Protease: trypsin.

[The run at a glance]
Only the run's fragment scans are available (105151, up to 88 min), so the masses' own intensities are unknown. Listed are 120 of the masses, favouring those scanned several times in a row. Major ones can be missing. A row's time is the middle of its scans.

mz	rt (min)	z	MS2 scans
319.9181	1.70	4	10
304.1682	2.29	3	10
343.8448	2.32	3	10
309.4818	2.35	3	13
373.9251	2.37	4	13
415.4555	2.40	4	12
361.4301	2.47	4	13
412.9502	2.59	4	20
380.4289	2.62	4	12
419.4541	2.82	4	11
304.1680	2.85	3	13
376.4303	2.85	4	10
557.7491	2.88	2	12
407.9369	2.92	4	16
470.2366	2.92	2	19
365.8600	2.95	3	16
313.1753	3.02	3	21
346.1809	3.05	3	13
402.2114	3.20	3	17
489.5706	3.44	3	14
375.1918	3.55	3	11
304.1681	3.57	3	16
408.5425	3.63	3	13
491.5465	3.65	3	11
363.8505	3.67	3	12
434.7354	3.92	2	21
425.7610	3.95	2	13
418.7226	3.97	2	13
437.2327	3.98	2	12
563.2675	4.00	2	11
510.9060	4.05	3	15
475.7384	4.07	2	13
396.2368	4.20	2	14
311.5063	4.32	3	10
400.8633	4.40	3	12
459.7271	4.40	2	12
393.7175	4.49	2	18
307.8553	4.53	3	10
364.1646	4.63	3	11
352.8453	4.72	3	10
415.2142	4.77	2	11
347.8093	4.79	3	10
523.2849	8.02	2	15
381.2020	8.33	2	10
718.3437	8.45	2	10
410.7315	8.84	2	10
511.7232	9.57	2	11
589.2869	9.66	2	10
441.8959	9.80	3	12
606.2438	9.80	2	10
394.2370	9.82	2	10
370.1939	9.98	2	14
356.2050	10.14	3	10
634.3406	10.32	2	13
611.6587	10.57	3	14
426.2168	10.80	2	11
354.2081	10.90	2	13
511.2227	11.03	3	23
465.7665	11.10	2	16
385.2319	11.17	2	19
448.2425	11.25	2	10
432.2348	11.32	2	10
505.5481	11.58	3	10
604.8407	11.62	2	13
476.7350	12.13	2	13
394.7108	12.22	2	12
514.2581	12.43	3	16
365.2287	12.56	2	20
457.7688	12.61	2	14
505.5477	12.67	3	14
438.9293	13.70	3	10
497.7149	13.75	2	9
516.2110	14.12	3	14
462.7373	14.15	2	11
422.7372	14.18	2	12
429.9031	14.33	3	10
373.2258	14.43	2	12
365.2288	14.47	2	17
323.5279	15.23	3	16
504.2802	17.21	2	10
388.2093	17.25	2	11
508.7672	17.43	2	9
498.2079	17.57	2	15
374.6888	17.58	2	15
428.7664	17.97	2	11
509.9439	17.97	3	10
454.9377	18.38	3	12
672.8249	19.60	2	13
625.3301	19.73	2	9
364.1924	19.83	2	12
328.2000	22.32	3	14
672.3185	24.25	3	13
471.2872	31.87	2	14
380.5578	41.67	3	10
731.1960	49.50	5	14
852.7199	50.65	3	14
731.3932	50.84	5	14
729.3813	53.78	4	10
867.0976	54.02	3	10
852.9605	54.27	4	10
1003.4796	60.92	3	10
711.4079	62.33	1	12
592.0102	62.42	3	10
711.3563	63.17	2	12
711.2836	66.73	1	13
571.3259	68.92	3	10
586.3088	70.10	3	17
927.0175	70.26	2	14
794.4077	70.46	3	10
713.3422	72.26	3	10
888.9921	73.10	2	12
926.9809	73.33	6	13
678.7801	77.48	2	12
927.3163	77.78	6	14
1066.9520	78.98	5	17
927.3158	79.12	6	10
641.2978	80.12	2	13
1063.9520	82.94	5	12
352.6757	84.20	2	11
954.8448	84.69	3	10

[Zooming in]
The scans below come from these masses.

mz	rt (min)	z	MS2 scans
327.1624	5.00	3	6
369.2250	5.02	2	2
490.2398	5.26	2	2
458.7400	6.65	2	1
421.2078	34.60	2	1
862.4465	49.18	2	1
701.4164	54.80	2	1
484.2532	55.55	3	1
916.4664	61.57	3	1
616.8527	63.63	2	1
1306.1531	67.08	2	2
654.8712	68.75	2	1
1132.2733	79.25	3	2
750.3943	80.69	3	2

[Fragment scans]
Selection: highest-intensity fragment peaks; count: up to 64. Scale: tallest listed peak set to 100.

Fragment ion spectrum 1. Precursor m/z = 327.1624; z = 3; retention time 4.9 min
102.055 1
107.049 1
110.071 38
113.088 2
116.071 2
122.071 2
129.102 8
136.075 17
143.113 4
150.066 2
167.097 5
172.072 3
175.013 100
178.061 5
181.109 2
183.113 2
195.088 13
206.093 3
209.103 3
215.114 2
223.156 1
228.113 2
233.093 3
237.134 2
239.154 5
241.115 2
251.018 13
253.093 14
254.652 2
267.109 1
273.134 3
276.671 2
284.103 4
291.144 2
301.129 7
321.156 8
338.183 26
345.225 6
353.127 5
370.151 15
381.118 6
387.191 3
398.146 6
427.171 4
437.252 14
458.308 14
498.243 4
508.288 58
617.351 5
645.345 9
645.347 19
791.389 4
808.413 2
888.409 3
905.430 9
Match: GNYHAVYR (confidence 0.99)
Peak annotations:
102.055 1 ?
107.049 1 ?
110.071 38 imm(H)
113.088 2 ?
116.071 2 ?
122.071 2 ?
129.102 8 ?
136.075 17 imm(Y)
143.113 4 ?
150.066 2 ?
167.097 5 ?
172.072 3 b2
175.013 100 ?
178.061 5 ?
181.109 2 int. HA-CO
183.113 2 ?
195.088 13 ?
206.093 3 ?
209.103 3 int. HA
215.114 2 ?
223.156 1 ?
228.113 2 ?
233.093 3 ?
237.134 2 ?
239.154 5 ?
241.115 2 ?
251.018 13 ?
253.093 14 ?
254.652 2 ?
267.109 1 ?
273.134 3 int. YH-CO
276.671 2 ?
284.103 4 ?
291.144 2 ?
301.129 7 int. YH
321.156 8 ?
338.183 26 y2
345.225 6 ?
353.127 5 ?
370.151 15 ?
381.118 6 ?
387.191 3 ?
398.146 6 ?
427.171 4 ?
437.252 14 y3
458.308 14 ?
498.243 4 ?
508.288 58 y4
617.351 5 ?
645.345 9 ?
645.347 19 y5
791.389 4 y6-NH3
808.413 2 y6
888.409 3 ?
905.430 9 y7-NH3

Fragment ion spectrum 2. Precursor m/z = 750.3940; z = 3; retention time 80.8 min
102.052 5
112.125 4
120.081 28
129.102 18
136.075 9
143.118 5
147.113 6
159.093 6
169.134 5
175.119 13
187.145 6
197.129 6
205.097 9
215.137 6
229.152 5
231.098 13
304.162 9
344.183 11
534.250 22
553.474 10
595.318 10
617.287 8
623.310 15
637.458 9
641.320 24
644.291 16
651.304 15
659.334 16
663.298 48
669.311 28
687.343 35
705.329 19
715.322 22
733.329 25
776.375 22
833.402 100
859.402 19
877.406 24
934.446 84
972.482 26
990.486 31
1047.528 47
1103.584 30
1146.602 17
Match: FGETGGLGGTLLVLTGIETEER (confidence 0.99)
Peak annotations:
102.052 5 ?
112.125 4 ?
120.081 28 imm(F)
129.102 18 ?
136.075 9 ?
143.118 5 ?
147.113 6 ?
159.093 6 ?
169.134 5 ?
175.119 13 y1
187.145 6 int. TL-CO
197.129 6 int. TL-H2O
205.097 9 b2
215.137 6 int. TL
229.152 5 ?
231.098 13 int. ET
304.162 9 y2
344.183 11 int. IET
534.250 22 y4
553.474 10 ?
595.318 10 ?
617.287 8 ?
623.310 15 ?
637.458 9 ?
641.320 24 ?
644.291 16 ?
651.304 15 ?
659.334 16 ?
663.298 48 y5
669.311 28 ?
687.343 35 ?
705.329 19 ?
715.322 22 ?
733.329 25 ?
776.375 22 y6
833.402 100 y7
859.402 19 b10-H2O
877.406 24 b10
934.446 84 y8
972.482 26 b11-H2O
990.486 31 b11
1047.528 47 y9
1103.584 30 b12
1146.602 17 y10

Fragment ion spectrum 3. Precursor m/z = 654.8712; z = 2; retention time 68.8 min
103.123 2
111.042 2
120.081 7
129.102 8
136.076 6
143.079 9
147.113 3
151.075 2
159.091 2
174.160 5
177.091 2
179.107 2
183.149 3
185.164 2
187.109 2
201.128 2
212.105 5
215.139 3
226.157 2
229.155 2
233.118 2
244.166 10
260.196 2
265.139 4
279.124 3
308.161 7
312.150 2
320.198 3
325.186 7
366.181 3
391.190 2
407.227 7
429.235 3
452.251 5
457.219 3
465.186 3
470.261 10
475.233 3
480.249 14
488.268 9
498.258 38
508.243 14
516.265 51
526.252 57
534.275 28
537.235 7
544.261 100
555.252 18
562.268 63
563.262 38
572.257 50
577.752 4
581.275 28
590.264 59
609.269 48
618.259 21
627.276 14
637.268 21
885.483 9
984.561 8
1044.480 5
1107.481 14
Match: NPLVIFFAYPK (confidence 0.90)
Peak annotations:
103.123 2 ?
111.042 2 ?
120.081 7 imm(F)
129.102 8 y1-H2O
136.076 6 imm(Y)
143.079 9 ?
147.113 3 y1
151.075 2 ?
159.091 2 ?
174.160 5 ?
177.091 2 ?
179.107 2 ?
183.149 3 ?
185.164 2 ?
187.109 2 ?
201.128 2 ?
212.105 5 b2
215.139 3 ?
226.157 2 y2-H2O
229.155 2 ?
233.118 2 ?
244.166 10 y2
260.196 2 ?
265.139 4 ?
279.124 3 ?
308.161 7 b3-NH3
312.150 2 ?
320.198 3 ?
325.186 7 b3
366.181 3 ?
391.190 2 ?
407.227 7 y3
429.235 3 ?
452.251 5 ?
457.219 3 ?
465.186 3 ?
470.261 10 ?
475.233 3 ?
480.249 14 ?
488.268 9 ?
498.258 38 ?
508.243 14 ?
516.265 51 ?
526.252 57 ?
534.275 28 ?
537.235 7 ?
544.261 100 ?
555.252 18 ?
562.268 63 ?
563.262 38 ?
572.257 50 ?
577.752 4 ?
581.275 28 ?
590.264 59 ?
609.269 48 ?
618.259 21 ?
627.276 14 ?
637.268 21 ?
885.483 9 y7
984.561 8 y8
1044.480 5 ?
1107.481 14 ?

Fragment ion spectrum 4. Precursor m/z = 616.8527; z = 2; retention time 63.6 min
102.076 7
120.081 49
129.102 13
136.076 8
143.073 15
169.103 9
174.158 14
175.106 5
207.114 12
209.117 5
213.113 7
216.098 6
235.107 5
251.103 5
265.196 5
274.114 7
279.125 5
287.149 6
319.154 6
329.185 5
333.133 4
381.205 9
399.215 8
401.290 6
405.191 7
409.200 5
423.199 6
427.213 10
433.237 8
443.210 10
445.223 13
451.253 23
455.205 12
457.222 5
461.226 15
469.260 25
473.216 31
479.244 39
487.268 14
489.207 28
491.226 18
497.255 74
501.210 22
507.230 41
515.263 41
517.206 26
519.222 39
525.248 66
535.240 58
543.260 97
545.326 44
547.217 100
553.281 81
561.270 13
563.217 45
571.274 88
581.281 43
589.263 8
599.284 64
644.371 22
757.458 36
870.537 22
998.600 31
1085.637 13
Match: FSGALIQDLLR (confidence 0.90)
Peak annotations:
102.076 7 ?
120.081 49 imm(F)
129.102 13 ?
136.076 8 ?
143.073 15 ?
169.103 9 ?
174.158 14 ?
175.106 5 ?
207.114 12 a2
209.117 5 ?
213.113 7 ?
216.098 6 ?
235.107 5 b2
251.103 5 ?
265.196 5 ?
274.114 7 b3-H2O
279.125 5 ?
287.149 6 ?
319.154 6 ?
329.185 5 ?
333.133 4 ?
381.205 9 ?
399.215 8 ?
401.290 6 y3
405.191 7 ?
409.200 5 ?
423.199 6 ?
427.213 10 ?
433.237 8 ?
443.210 10 ?
445.223 13 ?
451.253 23 ?
455.205 12 ?
457.222 5 ?
461.226 15 ?
469.260 25 ?
473.216 31 ?
479.244 39 ?
487.268 14 ?
489.207 28 ?
491.226 18 ?
497.255 74 ?
501.210 22 ?
507.230 41 ?
515.263 41 ?
517.206 26 ?
519.222 39 ?
525.248 66 ?
535.240 58 ?
543.260 97 ?
545.326 44 ?
547.217 100 ?
553.281 81 ?
561.270 13 ?
563.217 45 ?
571.274 88 ?
581.281 43 ?
589.263 8 ?
599.284 64 ?
644.371 22 y5
757.458 36 y6
870.537 22 y7
998.600 31 y9
1085.637 13 y10

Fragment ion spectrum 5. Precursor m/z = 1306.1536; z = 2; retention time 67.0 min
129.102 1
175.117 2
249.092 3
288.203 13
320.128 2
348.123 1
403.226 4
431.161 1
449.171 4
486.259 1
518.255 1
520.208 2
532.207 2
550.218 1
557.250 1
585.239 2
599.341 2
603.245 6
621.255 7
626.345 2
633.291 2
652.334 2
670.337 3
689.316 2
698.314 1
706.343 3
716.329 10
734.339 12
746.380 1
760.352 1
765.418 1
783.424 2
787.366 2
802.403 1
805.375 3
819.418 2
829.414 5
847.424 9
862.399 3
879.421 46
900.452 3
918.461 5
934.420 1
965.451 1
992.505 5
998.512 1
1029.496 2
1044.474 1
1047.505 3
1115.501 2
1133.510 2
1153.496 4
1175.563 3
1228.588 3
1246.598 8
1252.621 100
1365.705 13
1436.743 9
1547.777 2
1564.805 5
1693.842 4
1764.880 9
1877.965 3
Match: TM[Oxidation]AETALIAEQAIPYIPTYDDLR (confidence 0.99)
Peak annotations:
129.102 1 ?
175.117 2 y1
249.092 3 b2
288.203 13 y2
320.128 2 b3
348.123 1 int. M[Oxidation]AE
403.226 4 y3
431.161 1 b4-H2O
449.171 4 b4
486.259 1 ?
518.255 1 y4
520.208 2 ?
532.207 2 b5-H2O
550.218 1 b5
557.250 1 ?
585.239 2 ?
599.341 2 ?
603.245 6 b6-H2O
621.255 7 b6
626.345 2 ?
633.291 2 ?
652.334 2 ?
670.337 3 b7-CH4SO
689.316 2 ?
698.314 1 ?
706.343 3 a7
716.329 10 b7-H2O
734.339 12 b7
746.380 1 ?
760.352 1 ?
765.418 1 ?
783.424 2 b8-CH4SO
787.366 2 ?
802.403 1 ?
805.375 3 ?
819.418 2 ?
829.414 5 b8-H2O
847.424 9 b8
862.399 3 y7-NH3
879.421 46 y7
900.452 3 b9-H2O
918.461 5 b9
934.420 1 ?
965.451 1 ?
992.505 5 y8
998.512 1 ?
1029.496 2 b10-H2O
1044.474 1 ?
1047.505 3 b10
1115.501 2 ?
1133.510 2 ?
1153.496 4 ?
1175.563 3 b11
1228.588 3 b12-H2O
1246.598 8 b12
1252.621 100 y10
1365.705 13 y11
1436.743 9 y12
1547.777 2 y13-NH3
1564.805 5 y13
1693.842 4 y14
1764.880 9 y15
1877.965 3 y16

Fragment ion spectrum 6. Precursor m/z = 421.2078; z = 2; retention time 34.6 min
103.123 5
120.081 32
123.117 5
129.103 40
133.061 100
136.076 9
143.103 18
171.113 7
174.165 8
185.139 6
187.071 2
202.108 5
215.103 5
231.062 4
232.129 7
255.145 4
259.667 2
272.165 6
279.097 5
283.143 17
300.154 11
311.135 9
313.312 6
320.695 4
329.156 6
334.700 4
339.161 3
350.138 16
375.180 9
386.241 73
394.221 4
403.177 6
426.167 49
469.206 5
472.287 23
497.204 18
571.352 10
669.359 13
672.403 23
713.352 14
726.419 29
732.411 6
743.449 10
Match: FYDAIVN (confidence 0.95)
Peak annotations:
103.123 5 ?
120.081 32 imm(F)
123.117 5 ?
129.103 40 ?
133.061 100 y1
136.076 9 imm(Y)
143.103 18 ?
171.113 7 ?
174.165 8 ?
185.139 6 ?
187.071 2 ?
202.108 5 ?
215.103 5 y2-NH3
231.062 4 ?
232.129 7 y2
255.145 4 ?
259.667 2 ?
272.165 6 ?
279.097 5 ?
283.143 17 a2
300.154 11 int. DAI
311.135 9 b2
313.312 6 ?
320.695 4 ?
329.156 6 ?
334.700 4 ?
339.161 3 ?
350.138 16 ?
375.180 9 ?
386.241 73 ?
394.221 4 ?
403.177 6 ?
426.167 49 b3
469.206 5 a4
472.287 23 ?
497.204 18 b4
571.352 10 ?
669.359 13 ?
672.403 23 ?
713.352 14 ?
726.419 29 ?
732.411 6 ?
743.449 10 ?

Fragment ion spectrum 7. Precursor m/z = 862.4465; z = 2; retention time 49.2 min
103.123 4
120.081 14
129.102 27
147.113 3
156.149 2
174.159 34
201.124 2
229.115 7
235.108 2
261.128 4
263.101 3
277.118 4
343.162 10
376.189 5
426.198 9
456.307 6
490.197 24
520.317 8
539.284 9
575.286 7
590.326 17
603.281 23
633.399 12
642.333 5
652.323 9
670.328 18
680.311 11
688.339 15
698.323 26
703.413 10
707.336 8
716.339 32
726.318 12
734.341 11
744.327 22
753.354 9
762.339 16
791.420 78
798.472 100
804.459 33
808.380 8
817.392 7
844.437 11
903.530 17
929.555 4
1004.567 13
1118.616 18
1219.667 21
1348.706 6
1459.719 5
Match: IDFETNTVTLGGLTSR (confidence 0.99)
Peak annotations:
103.123 4 ?
120.081 14 imm(F)
129.102 27 ?
147.113 3 ?
156.149 2 ?
174.159 34 ?
201.124 2 a2
229.115 7 b2
235.108 2 ?
261.128 4 ?
263.101 3 ?
277.118 4 ?
343.162 10 ?
376.189 5 b3
426.198 9 ?
456.307 6 ?
490.197 24 ?
520.317 8 ?
539.284 9 ?
575.286 7 ?
590.326 17 y6
603.281 23 ?
633.399 12 ?
642.333 5 ?
652.323 9 ?
670.328 18 ?
680.311 11 ?
688.339 15 ?
698.323 26 ?
703.413 10 y7
707.336 8 ?
716.339 32 ?
726.318 12 ?
734.341 11 ?
744.327 22 ?
753.354 9 ?
762.339 16 ?
791.420 78 ?
798.472 100 ?
804.459 33 y8
808.380 8 ?
817.392 7 ?
844.437 11 ?
903.530 17 y9
929.555 4 ?
1004.567 13 y10
1118.616 18 y11
1219.667 21 y12
1348.706 6 y13
1459.719 5 ?

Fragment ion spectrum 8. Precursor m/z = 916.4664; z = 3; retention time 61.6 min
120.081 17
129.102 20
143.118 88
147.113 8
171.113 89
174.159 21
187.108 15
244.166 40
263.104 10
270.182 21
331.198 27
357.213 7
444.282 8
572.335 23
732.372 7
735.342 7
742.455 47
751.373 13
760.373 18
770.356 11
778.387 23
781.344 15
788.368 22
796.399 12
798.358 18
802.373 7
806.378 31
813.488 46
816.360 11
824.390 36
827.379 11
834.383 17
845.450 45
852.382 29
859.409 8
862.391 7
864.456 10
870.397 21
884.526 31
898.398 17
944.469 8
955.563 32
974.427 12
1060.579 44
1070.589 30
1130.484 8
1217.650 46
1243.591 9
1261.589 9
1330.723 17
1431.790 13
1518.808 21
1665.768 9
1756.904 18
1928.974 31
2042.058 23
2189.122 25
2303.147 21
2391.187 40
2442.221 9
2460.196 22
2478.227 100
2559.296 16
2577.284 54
Match: AVVSSDFLGDTHSTIFDAAAGIQLSPK (confidence 0.99)
Peak annotations:
120.081 17 imm(F)
129.102 20 y1-H2O
143.118 88 a2
147.113 8 y1
171.113 89 b2
174.159 21 ?
187.108 15 int. VS
244.166 40 y2
263.104 10 int. DF
270.182 21 b3
331.198 27 y3
357.213 7 b4
444.282 8 y4
572.335 23 y5
732.372 7 ?
735.342 7 ?
742.455 47 y7
751.373 13 ?
760.373 18 ?
770.356 11 ?
778.387 23 ?
781.344 15 ?
788.368 22 ?
796.399 12 ?
798.358 18 ?
802.373 7 ?
806.378 31 ?
813.488 46 y8
816.360 11 ?
824.390 36 ?
827.379 11 ?
834.383 17 ?
845.450 45 ?
852.382 29 ?
859.409 8 ?
862.391 7 ?
864.456 10 ?
870.397 21 ?
884.526 31 y9
898.398 17 ?
944.469 8 ?
955.563 32 y10
974.427 12 ?
1060.579 44 ?
1070.589 30 y11
1130.484 8 ?
1217.650 46 y12
1243.591 9 ?
1261.589 9 ?
1330.723 17 y13
1431.790 13 y14
1518.808 21 y15
1665.768 9 ?
1756.904 18 y17
1928.974 31 y19
2042.058 23 y20
2189.122 25 y21
2303.147 21 ?
2391.187 40 y23
2442.221 9 ?
2460.196 22 y24-H2O
2478.227 100 y24
2559.296 16 y25-H2O
2577.284 54 y25

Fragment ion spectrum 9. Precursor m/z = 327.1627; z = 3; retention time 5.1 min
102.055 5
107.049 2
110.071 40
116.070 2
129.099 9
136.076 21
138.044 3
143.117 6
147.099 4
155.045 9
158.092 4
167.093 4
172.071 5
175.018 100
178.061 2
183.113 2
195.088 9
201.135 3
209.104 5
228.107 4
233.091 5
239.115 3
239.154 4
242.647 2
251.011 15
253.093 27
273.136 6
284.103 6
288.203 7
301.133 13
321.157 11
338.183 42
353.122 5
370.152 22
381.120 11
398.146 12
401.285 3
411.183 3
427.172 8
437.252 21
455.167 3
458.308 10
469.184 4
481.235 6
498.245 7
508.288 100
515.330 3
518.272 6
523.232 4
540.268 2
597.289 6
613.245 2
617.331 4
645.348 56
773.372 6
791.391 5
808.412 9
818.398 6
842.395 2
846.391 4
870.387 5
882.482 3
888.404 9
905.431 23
Same precursor as scan 1 and at about the same time. The peaks in common include that scan's b2, y2, y3, y4, y5 and y6.
Match: GNYHAVYR (confidence 0.99)
Peak annotations:
102.055 5 ?
107.049 2 ?
110.071 40 imm(H)
116.070 2 ?
129.099 9 ?
136.076 21 imm(Y)
138.044 3 ?
143.117 6 ?
147.099 4 ?
155.045 9 b2-NH3
158.092 4 y1-NH3
167.093 4 ?
172.071 5 b2
175.018 100 ?
178.061 2 ?
183.113 2 ?
195.088 9 ?
201.135 3 ?
209.104 5 int. HA
228.107 4 ?
233.091 5 ?
239.115 3 ?
239.154 4 ?
242.647 2 ?
251.011 15 ?
253.093 27 ?
273.136 6 ?
284.103 6 ?
288.203 7 ?
301.133 13 ?
321.157 11 precursor-H2O+++
338.183 42 y2
353.122 5 ?
370.152 22 ?
381.120 11 ?
398.146 12 ?
401.285 3 ?
411.183 3 ?
427.172 8 ?
437.252 21 y3
455.167 3 b4-NH3
458.308 10 ?
469.184 4 ?
481.235 6 ?
498.245 7 ?
508.288 100 y4
515.330 3 ?
518.272 6 ?
523.232 4 ?
540.268 2 ?
597.289 6 ?
613.245 2 ?
617.331 4 ?
645.348 56 y5
773.372 6 ?
791.391 5 y6-NH3
808.412 9 y6
818.398 6 ?
842.395 2 ?
846.391 4 ?
870.387 5 ?
882.482 3 ?
888.404 9 ?
905.431 23 y7-NH3

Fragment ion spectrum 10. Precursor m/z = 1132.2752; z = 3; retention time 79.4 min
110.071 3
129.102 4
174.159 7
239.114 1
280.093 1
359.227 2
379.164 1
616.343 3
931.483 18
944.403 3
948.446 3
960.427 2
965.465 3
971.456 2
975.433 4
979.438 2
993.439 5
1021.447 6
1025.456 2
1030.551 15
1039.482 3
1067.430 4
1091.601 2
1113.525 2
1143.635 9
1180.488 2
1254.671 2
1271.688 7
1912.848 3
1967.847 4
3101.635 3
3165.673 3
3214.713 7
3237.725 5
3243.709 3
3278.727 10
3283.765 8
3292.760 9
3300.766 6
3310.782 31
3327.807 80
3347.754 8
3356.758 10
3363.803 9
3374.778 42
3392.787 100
Match: none found

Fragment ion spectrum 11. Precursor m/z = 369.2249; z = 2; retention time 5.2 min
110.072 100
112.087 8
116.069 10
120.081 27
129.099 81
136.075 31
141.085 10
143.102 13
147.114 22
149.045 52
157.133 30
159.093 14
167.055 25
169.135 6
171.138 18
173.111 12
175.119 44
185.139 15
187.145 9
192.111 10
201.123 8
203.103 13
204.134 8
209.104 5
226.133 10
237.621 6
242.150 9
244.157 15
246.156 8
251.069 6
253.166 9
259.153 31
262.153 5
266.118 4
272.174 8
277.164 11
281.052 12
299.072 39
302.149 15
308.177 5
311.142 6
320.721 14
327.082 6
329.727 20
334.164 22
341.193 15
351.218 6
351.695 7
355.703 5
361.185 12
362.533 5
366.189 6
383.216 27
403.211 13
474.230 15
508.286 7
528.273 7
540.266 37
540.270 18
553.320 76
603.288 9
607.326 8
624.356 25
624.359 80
Match: IAGIHAR (confidence 0.98)
Peak annotations:
110.072 100 imm(H)
112.087 8 imm(R-NH3)
116.069 10 ?
120.081 27 ?
129.099 81 ?
136.075 31 ?
141.085 10 ?
143.102 13 ?
147.114 22 ?
149.045 52 ?
157.133 30 a2
159.093 14 ?
167.055 25 ?
169.135 6 ?
171.138 18 ?
173.111 12 ?
175.119 44 y1
185.139 15 ?
187.145 9 ?
192.111 10 ?
201.123 8 ?
203.103 13 ?
204.134 8 ?
209.104 5 ?
226.133 10 ?
237.621 6 ?
242.150 9 b3
244.157 15 ?
246.156 8 y2
251.069 6 ?
253.166 9 ?
259.153 31 ?
262.153 5 ?
266.118 4 ?
272.174 8 ?
277.164 11 y5++
281.052 12 ?
299.072 39 ?
302.149 15 ?
308.177 5 ?
311.142 6 ?
320.721 14 ?
327.082 6 ?
329.727 20 ?
334.164 22 ?
341.193 15 ?
351.218 6 ?
351.695 7 ?
355.703 5 ?
361.185 12 ?
362.533 5 ?
366.189 6 y3-NH3
383.216 27 y3
403.211 13 ?
474.230 15 ?
508.286 7 ?
528.273 7 ?
540.266 37 ?
540.270 18 ?
553.320 76 y5
603.288 9 ?
607.326 8 y6-NH3
624.356 25 ?
624.359 80 y6

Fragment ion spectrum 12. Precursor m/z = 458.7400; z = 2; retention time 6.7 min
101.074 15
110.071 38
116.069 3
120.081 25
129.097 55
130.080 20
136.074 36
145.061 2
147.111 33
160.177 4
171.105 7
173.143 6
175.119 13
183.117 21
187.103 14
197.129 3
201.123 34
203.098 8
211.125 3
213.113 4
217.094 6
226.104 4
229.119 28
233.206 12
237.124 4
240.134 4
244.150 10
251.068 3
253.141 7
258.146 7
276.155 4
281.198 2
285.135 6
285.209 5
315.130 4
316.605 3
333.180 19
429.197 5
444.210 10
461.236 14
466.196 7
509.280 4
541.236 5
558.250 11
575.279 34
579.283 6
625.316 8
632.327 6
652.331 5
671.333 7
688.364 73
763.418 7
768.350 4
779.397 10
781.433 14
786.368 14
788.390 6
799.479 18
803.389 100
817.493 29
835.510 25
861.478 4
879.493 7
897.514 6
Match: LDLNQGEK (confidence 0.99)
Peak annotations:
101.074 15 ?
110.071 38 ?
116.069 3 ?
120.081 25 ?
129.097 55 ?
130.080 20 ?
136.074 36 ?
145.061 2 ?
147.111 33 y1
160.177 4 ?
171.105 7 ?
173.143 6 ?
175.119 13 ?
183.117 21 ?
187.103 14 ?
197.129 3 ?
201.123 34 a2
203.098 8 ?
211.125 3 ?
213.113 4 ?
217.094 6 ?
226.104 4 ?
229.119 28 b2
233.206 12 ?
237.124 4 ?
240.134 4 ?
244.150 10 ?
251.068 3 ?
253.141 7 ?
258.146 7 y2-H2O
276.155 4 y2
281.198 2 ?
285.135 6 ?
285.209 5 ?
315.130 4 int. QGE
316.605 3 ?
333.180 19 y3
429.197 5 ?
444.210 10 y4-NH3
461.236 14 y4
466.196 7 ?
509.280 4 ?
541.236 5 ?
558.250 11 y5-NH3
575.279 34 y5
579.283 6 ?
625.316 8 ?
632.327 6 ?
652.331 5 ?
671.333 7 y6-NH3
688.364 73 y6
763.418 7 ?
768.350 4 ?
779.397 10 ?
781.433 14 ?
786.368 14 y7-NH3
788.390 6 ?
799.479 18 ?
803.389 100 y7
817.493 29 ?
835.510 25 ?
861.478 4 ?
879.493 7 ?
897.514 6 ?

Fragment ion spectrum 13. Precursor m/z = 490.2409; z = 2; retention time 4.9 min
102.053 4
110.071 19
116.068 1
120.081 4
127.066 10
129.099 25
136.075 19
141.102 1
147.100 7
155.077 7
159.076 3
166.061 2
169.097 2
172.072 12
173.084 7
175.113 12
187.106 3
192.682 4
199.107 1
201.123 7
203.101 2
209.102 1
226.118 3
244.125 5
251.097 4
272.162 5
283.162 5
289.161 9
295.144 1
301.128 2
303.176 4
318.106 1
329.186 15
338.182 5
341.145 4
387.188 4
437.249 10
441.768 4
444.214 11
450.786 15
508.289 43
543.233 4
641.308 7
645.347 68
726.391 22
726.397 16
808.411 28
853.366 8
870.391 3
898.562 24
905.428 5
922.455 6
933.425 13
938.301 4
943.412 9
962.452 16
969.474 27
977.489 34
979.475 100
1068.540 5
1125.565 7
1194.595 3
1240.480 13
Same neutral mass as scan 9, in a different charge state and at about the same time. Shared peaks include scan 9's b2, y2, y3, y4, y5 and y6.
Match: GNYHAVYR (confidence 0.99)
Peak annotations:
102.053 4 ?
110.071 19 imm(H)
116.068 1 ?
120.081 4 ?
127.066 10 ?
129.099 25 ?
136.075 19 imm(Y)
141.102 1 ?
147.100 7 ?
155.077 7 ?
159.076 3 ?
166.061 2 ?
169.097 2 ?
172.072 12 b2
173.084 7 ?
175.113 12 ?
187.106 3 ?
192.682 4 ?
199.107 1 ?
201.123 7 ?
203.101 2 ?
209.102 1 ?
226.118 3 ?
244.125 5 ?
251.097 4 ?
272.162 5 ?
283.162 5 ?
289.161 9 ?
295.144 1 ?
301.128 2 ?
303.176 4 ?
318.106 1 b3-NH3
329.186 15 ?
338.182 5 y2
341.145 4 ?
387.188 4 ?
437.249 10 y3
441.768 4 ?
444.214 11 ?
450.786 15 ?
508.289 43 y4
543.233 4 b5
641.308 7 ?
645.347 68 y5
726.391 22 ?
726.397 16 ?
808.411 28 y6
853.366 8 ?
870.391 3 ?
898.562 24 ?
905.428 5 y7-NH3
922.455 6 y7
933.425 13 ?
938.301 4 ?
943.412 9 ?
962.452 16 ?
969.474 27 ?
977.489 34 ?
979.475 100 precursor
1068.540 5 ?
1125.565 7 ?
1194.595 3 ?
1240.480 13 ?

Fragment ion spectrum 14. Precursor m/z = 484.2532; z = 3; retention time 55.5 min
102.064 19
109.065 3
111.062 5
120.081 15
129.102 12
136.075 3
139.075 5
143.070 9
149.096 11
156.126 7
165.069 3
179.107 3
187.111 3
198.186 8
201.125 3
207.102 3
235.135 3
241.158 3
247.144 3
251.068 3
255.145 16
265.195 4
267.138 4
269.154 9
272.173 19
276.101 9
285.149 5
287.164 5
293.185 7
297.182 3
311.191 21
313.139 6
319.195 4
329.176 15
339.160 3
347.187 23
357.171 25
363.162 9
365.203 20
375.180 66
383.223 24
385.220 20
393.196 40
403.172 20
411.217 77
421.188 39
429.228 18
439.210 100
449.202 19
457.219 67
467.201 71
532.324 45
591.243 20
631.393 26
Match: M[Oxidation]QSLDVEVFLPR with an M+1 precursor (confidence 0.60)
Peak annotations:
102.064 19 ?
109.065 3 ?
111.062 5 ?
120.081 15 imm(F)
129.102 12 ?
136.075 3 ?
139.075 5 ?
143.070 9 ?
149.096 11 ?
156.126 7 ?
165.069 3 ?
179.107 3 ?
187.111 3 ?
198.186 8 ?
201.125 3 ?
207.102 3 ?
235.135 3 ?
241.158 3 ?
247.144 3 ?
251.068 3 ?
255.145 16 y2-NH3
265.195 4 ?
267.138 4 ?
269.154 9 ?
272.173 19 y2
276.101 9 b2
285.149 5 ?
287.164 5 ?
293.185 7 ?
297.182 3 ?
311.191 21 ?
313.139 6 ?
319.195 4 ?
329.176 15 ?
339.160 3 ?
347.187 23 ?
357.171 25 ?
363.162 9 ?
365.203 20 ?
375.180 66 ?
383.223 24 ?
385.220 20 ?
393.196 40 ?
403.172 20 ?
411.217 77 ?
421.188 39 ?
429.228 18 ?
439.210 100 ?
449.202 19 ?
457.219 67 ?
467.201 71 ?
532.324 45 y4
591.243 20 b5
631.393 26 y5

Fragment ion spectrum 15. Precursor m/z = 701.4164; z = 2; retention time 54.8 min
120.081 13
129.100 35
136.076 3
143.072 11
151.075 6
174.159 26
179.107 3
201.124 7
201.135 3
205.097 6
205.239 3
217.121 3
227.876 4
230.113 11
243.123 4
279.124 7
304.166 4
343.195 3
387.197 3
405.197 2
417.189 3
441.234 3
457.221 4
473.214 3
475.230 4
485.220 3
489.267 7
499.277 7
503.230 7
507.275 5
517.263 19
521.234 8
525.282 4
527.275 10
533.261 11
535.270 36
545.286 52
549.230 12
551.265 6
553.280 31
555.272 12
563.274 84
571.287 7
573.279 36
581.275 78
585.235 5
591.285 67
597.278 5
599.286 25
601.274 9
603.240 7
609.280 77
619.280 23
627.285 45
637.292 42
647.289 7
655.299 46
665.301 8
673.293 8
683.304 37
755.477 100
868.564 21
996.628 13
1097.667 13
Match: FGVTQIPTLVAVR with an M+1 precursor (confidence 0.60)
Peak annotations:
120.081 13 imm(F)
129.100 35 ?
136.076 3 ?
143.072 11 ?
151.075 6 ?
174.159 26 ?
179.107 3 ?
201.124 7 ?
201.135 3 ?
205.097 6 b2
205.239 3 ?
217.121 3 ?
227.876 4 ?
230.113 11 ?
243.123 4 ?
279.124 7 ?
304.166 4 b3
343.195 3 ?
387.197 3 ?
405.197 2 ?
417.189 3 ?
441.234 3 ?
457.221 4 ?
473.214 3 ?
475.230 4 ?
485.220 3 ?
489.267 7 ?
499.277 7 ?
503.230 7 ?
507.275 5 ?
517.263 19 ?
521.234 8 ?
525.282 4 ?
527.275 10 ?
533.261 11 ?
535.270 36 ?
545.286 52 ?
549.230 12 ?
551.265 6 ?
553.280 31 ?
555.272 12 ?
563.274 84 ?
571.287 7 ?
573.279 36 ?
581.275 78 ?
585.235 5 ?
591.285 67 ?
597.278 5 ?
599.286 25 ?
601.274 9 ?
603.240 7 ?
609.280 77 ?
619.280 23 ?
627.285 45 ?
637.292 42 ?
647.289 7 ?
655.299 46 ?
665.301 8 ?
673.293 8 ?
683.304 37 ?
755.477 100 y7
868.564 21 y8
996.628 13 y9
1097.667 13 y10

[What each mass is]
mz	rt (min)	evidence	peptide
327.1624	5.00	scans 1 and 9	GNYHAVYR
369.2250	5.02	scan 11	IAGIHAR
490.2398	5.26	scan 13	GNYHAVYR
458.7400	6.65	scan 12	LDLNQGEK
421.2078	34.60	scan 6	FYDAIVN
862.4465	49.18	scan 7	IDFETNTVTLGGLTSR
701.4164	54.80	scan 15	FGVTQIPTLVAVR with an M+1 precursor (uncertain)
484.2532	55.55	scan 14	M[Oxidation]QSLDVEVFLPR with an M+1 precursor (uncertain)
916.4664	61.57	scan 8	AVVSSDFLGDTHSTIFDAAAGIQLSPK
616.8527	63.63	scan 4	FSGALIQDLLR
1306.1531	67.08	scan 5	TM[Oxidation]AETALIAEQAIPYIPTYDDLR
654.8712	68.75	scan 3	NPLVIFFAYPK
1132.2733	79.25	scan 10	unknown
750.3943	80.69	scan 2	FGETGGLGGTLLVLTGIETEER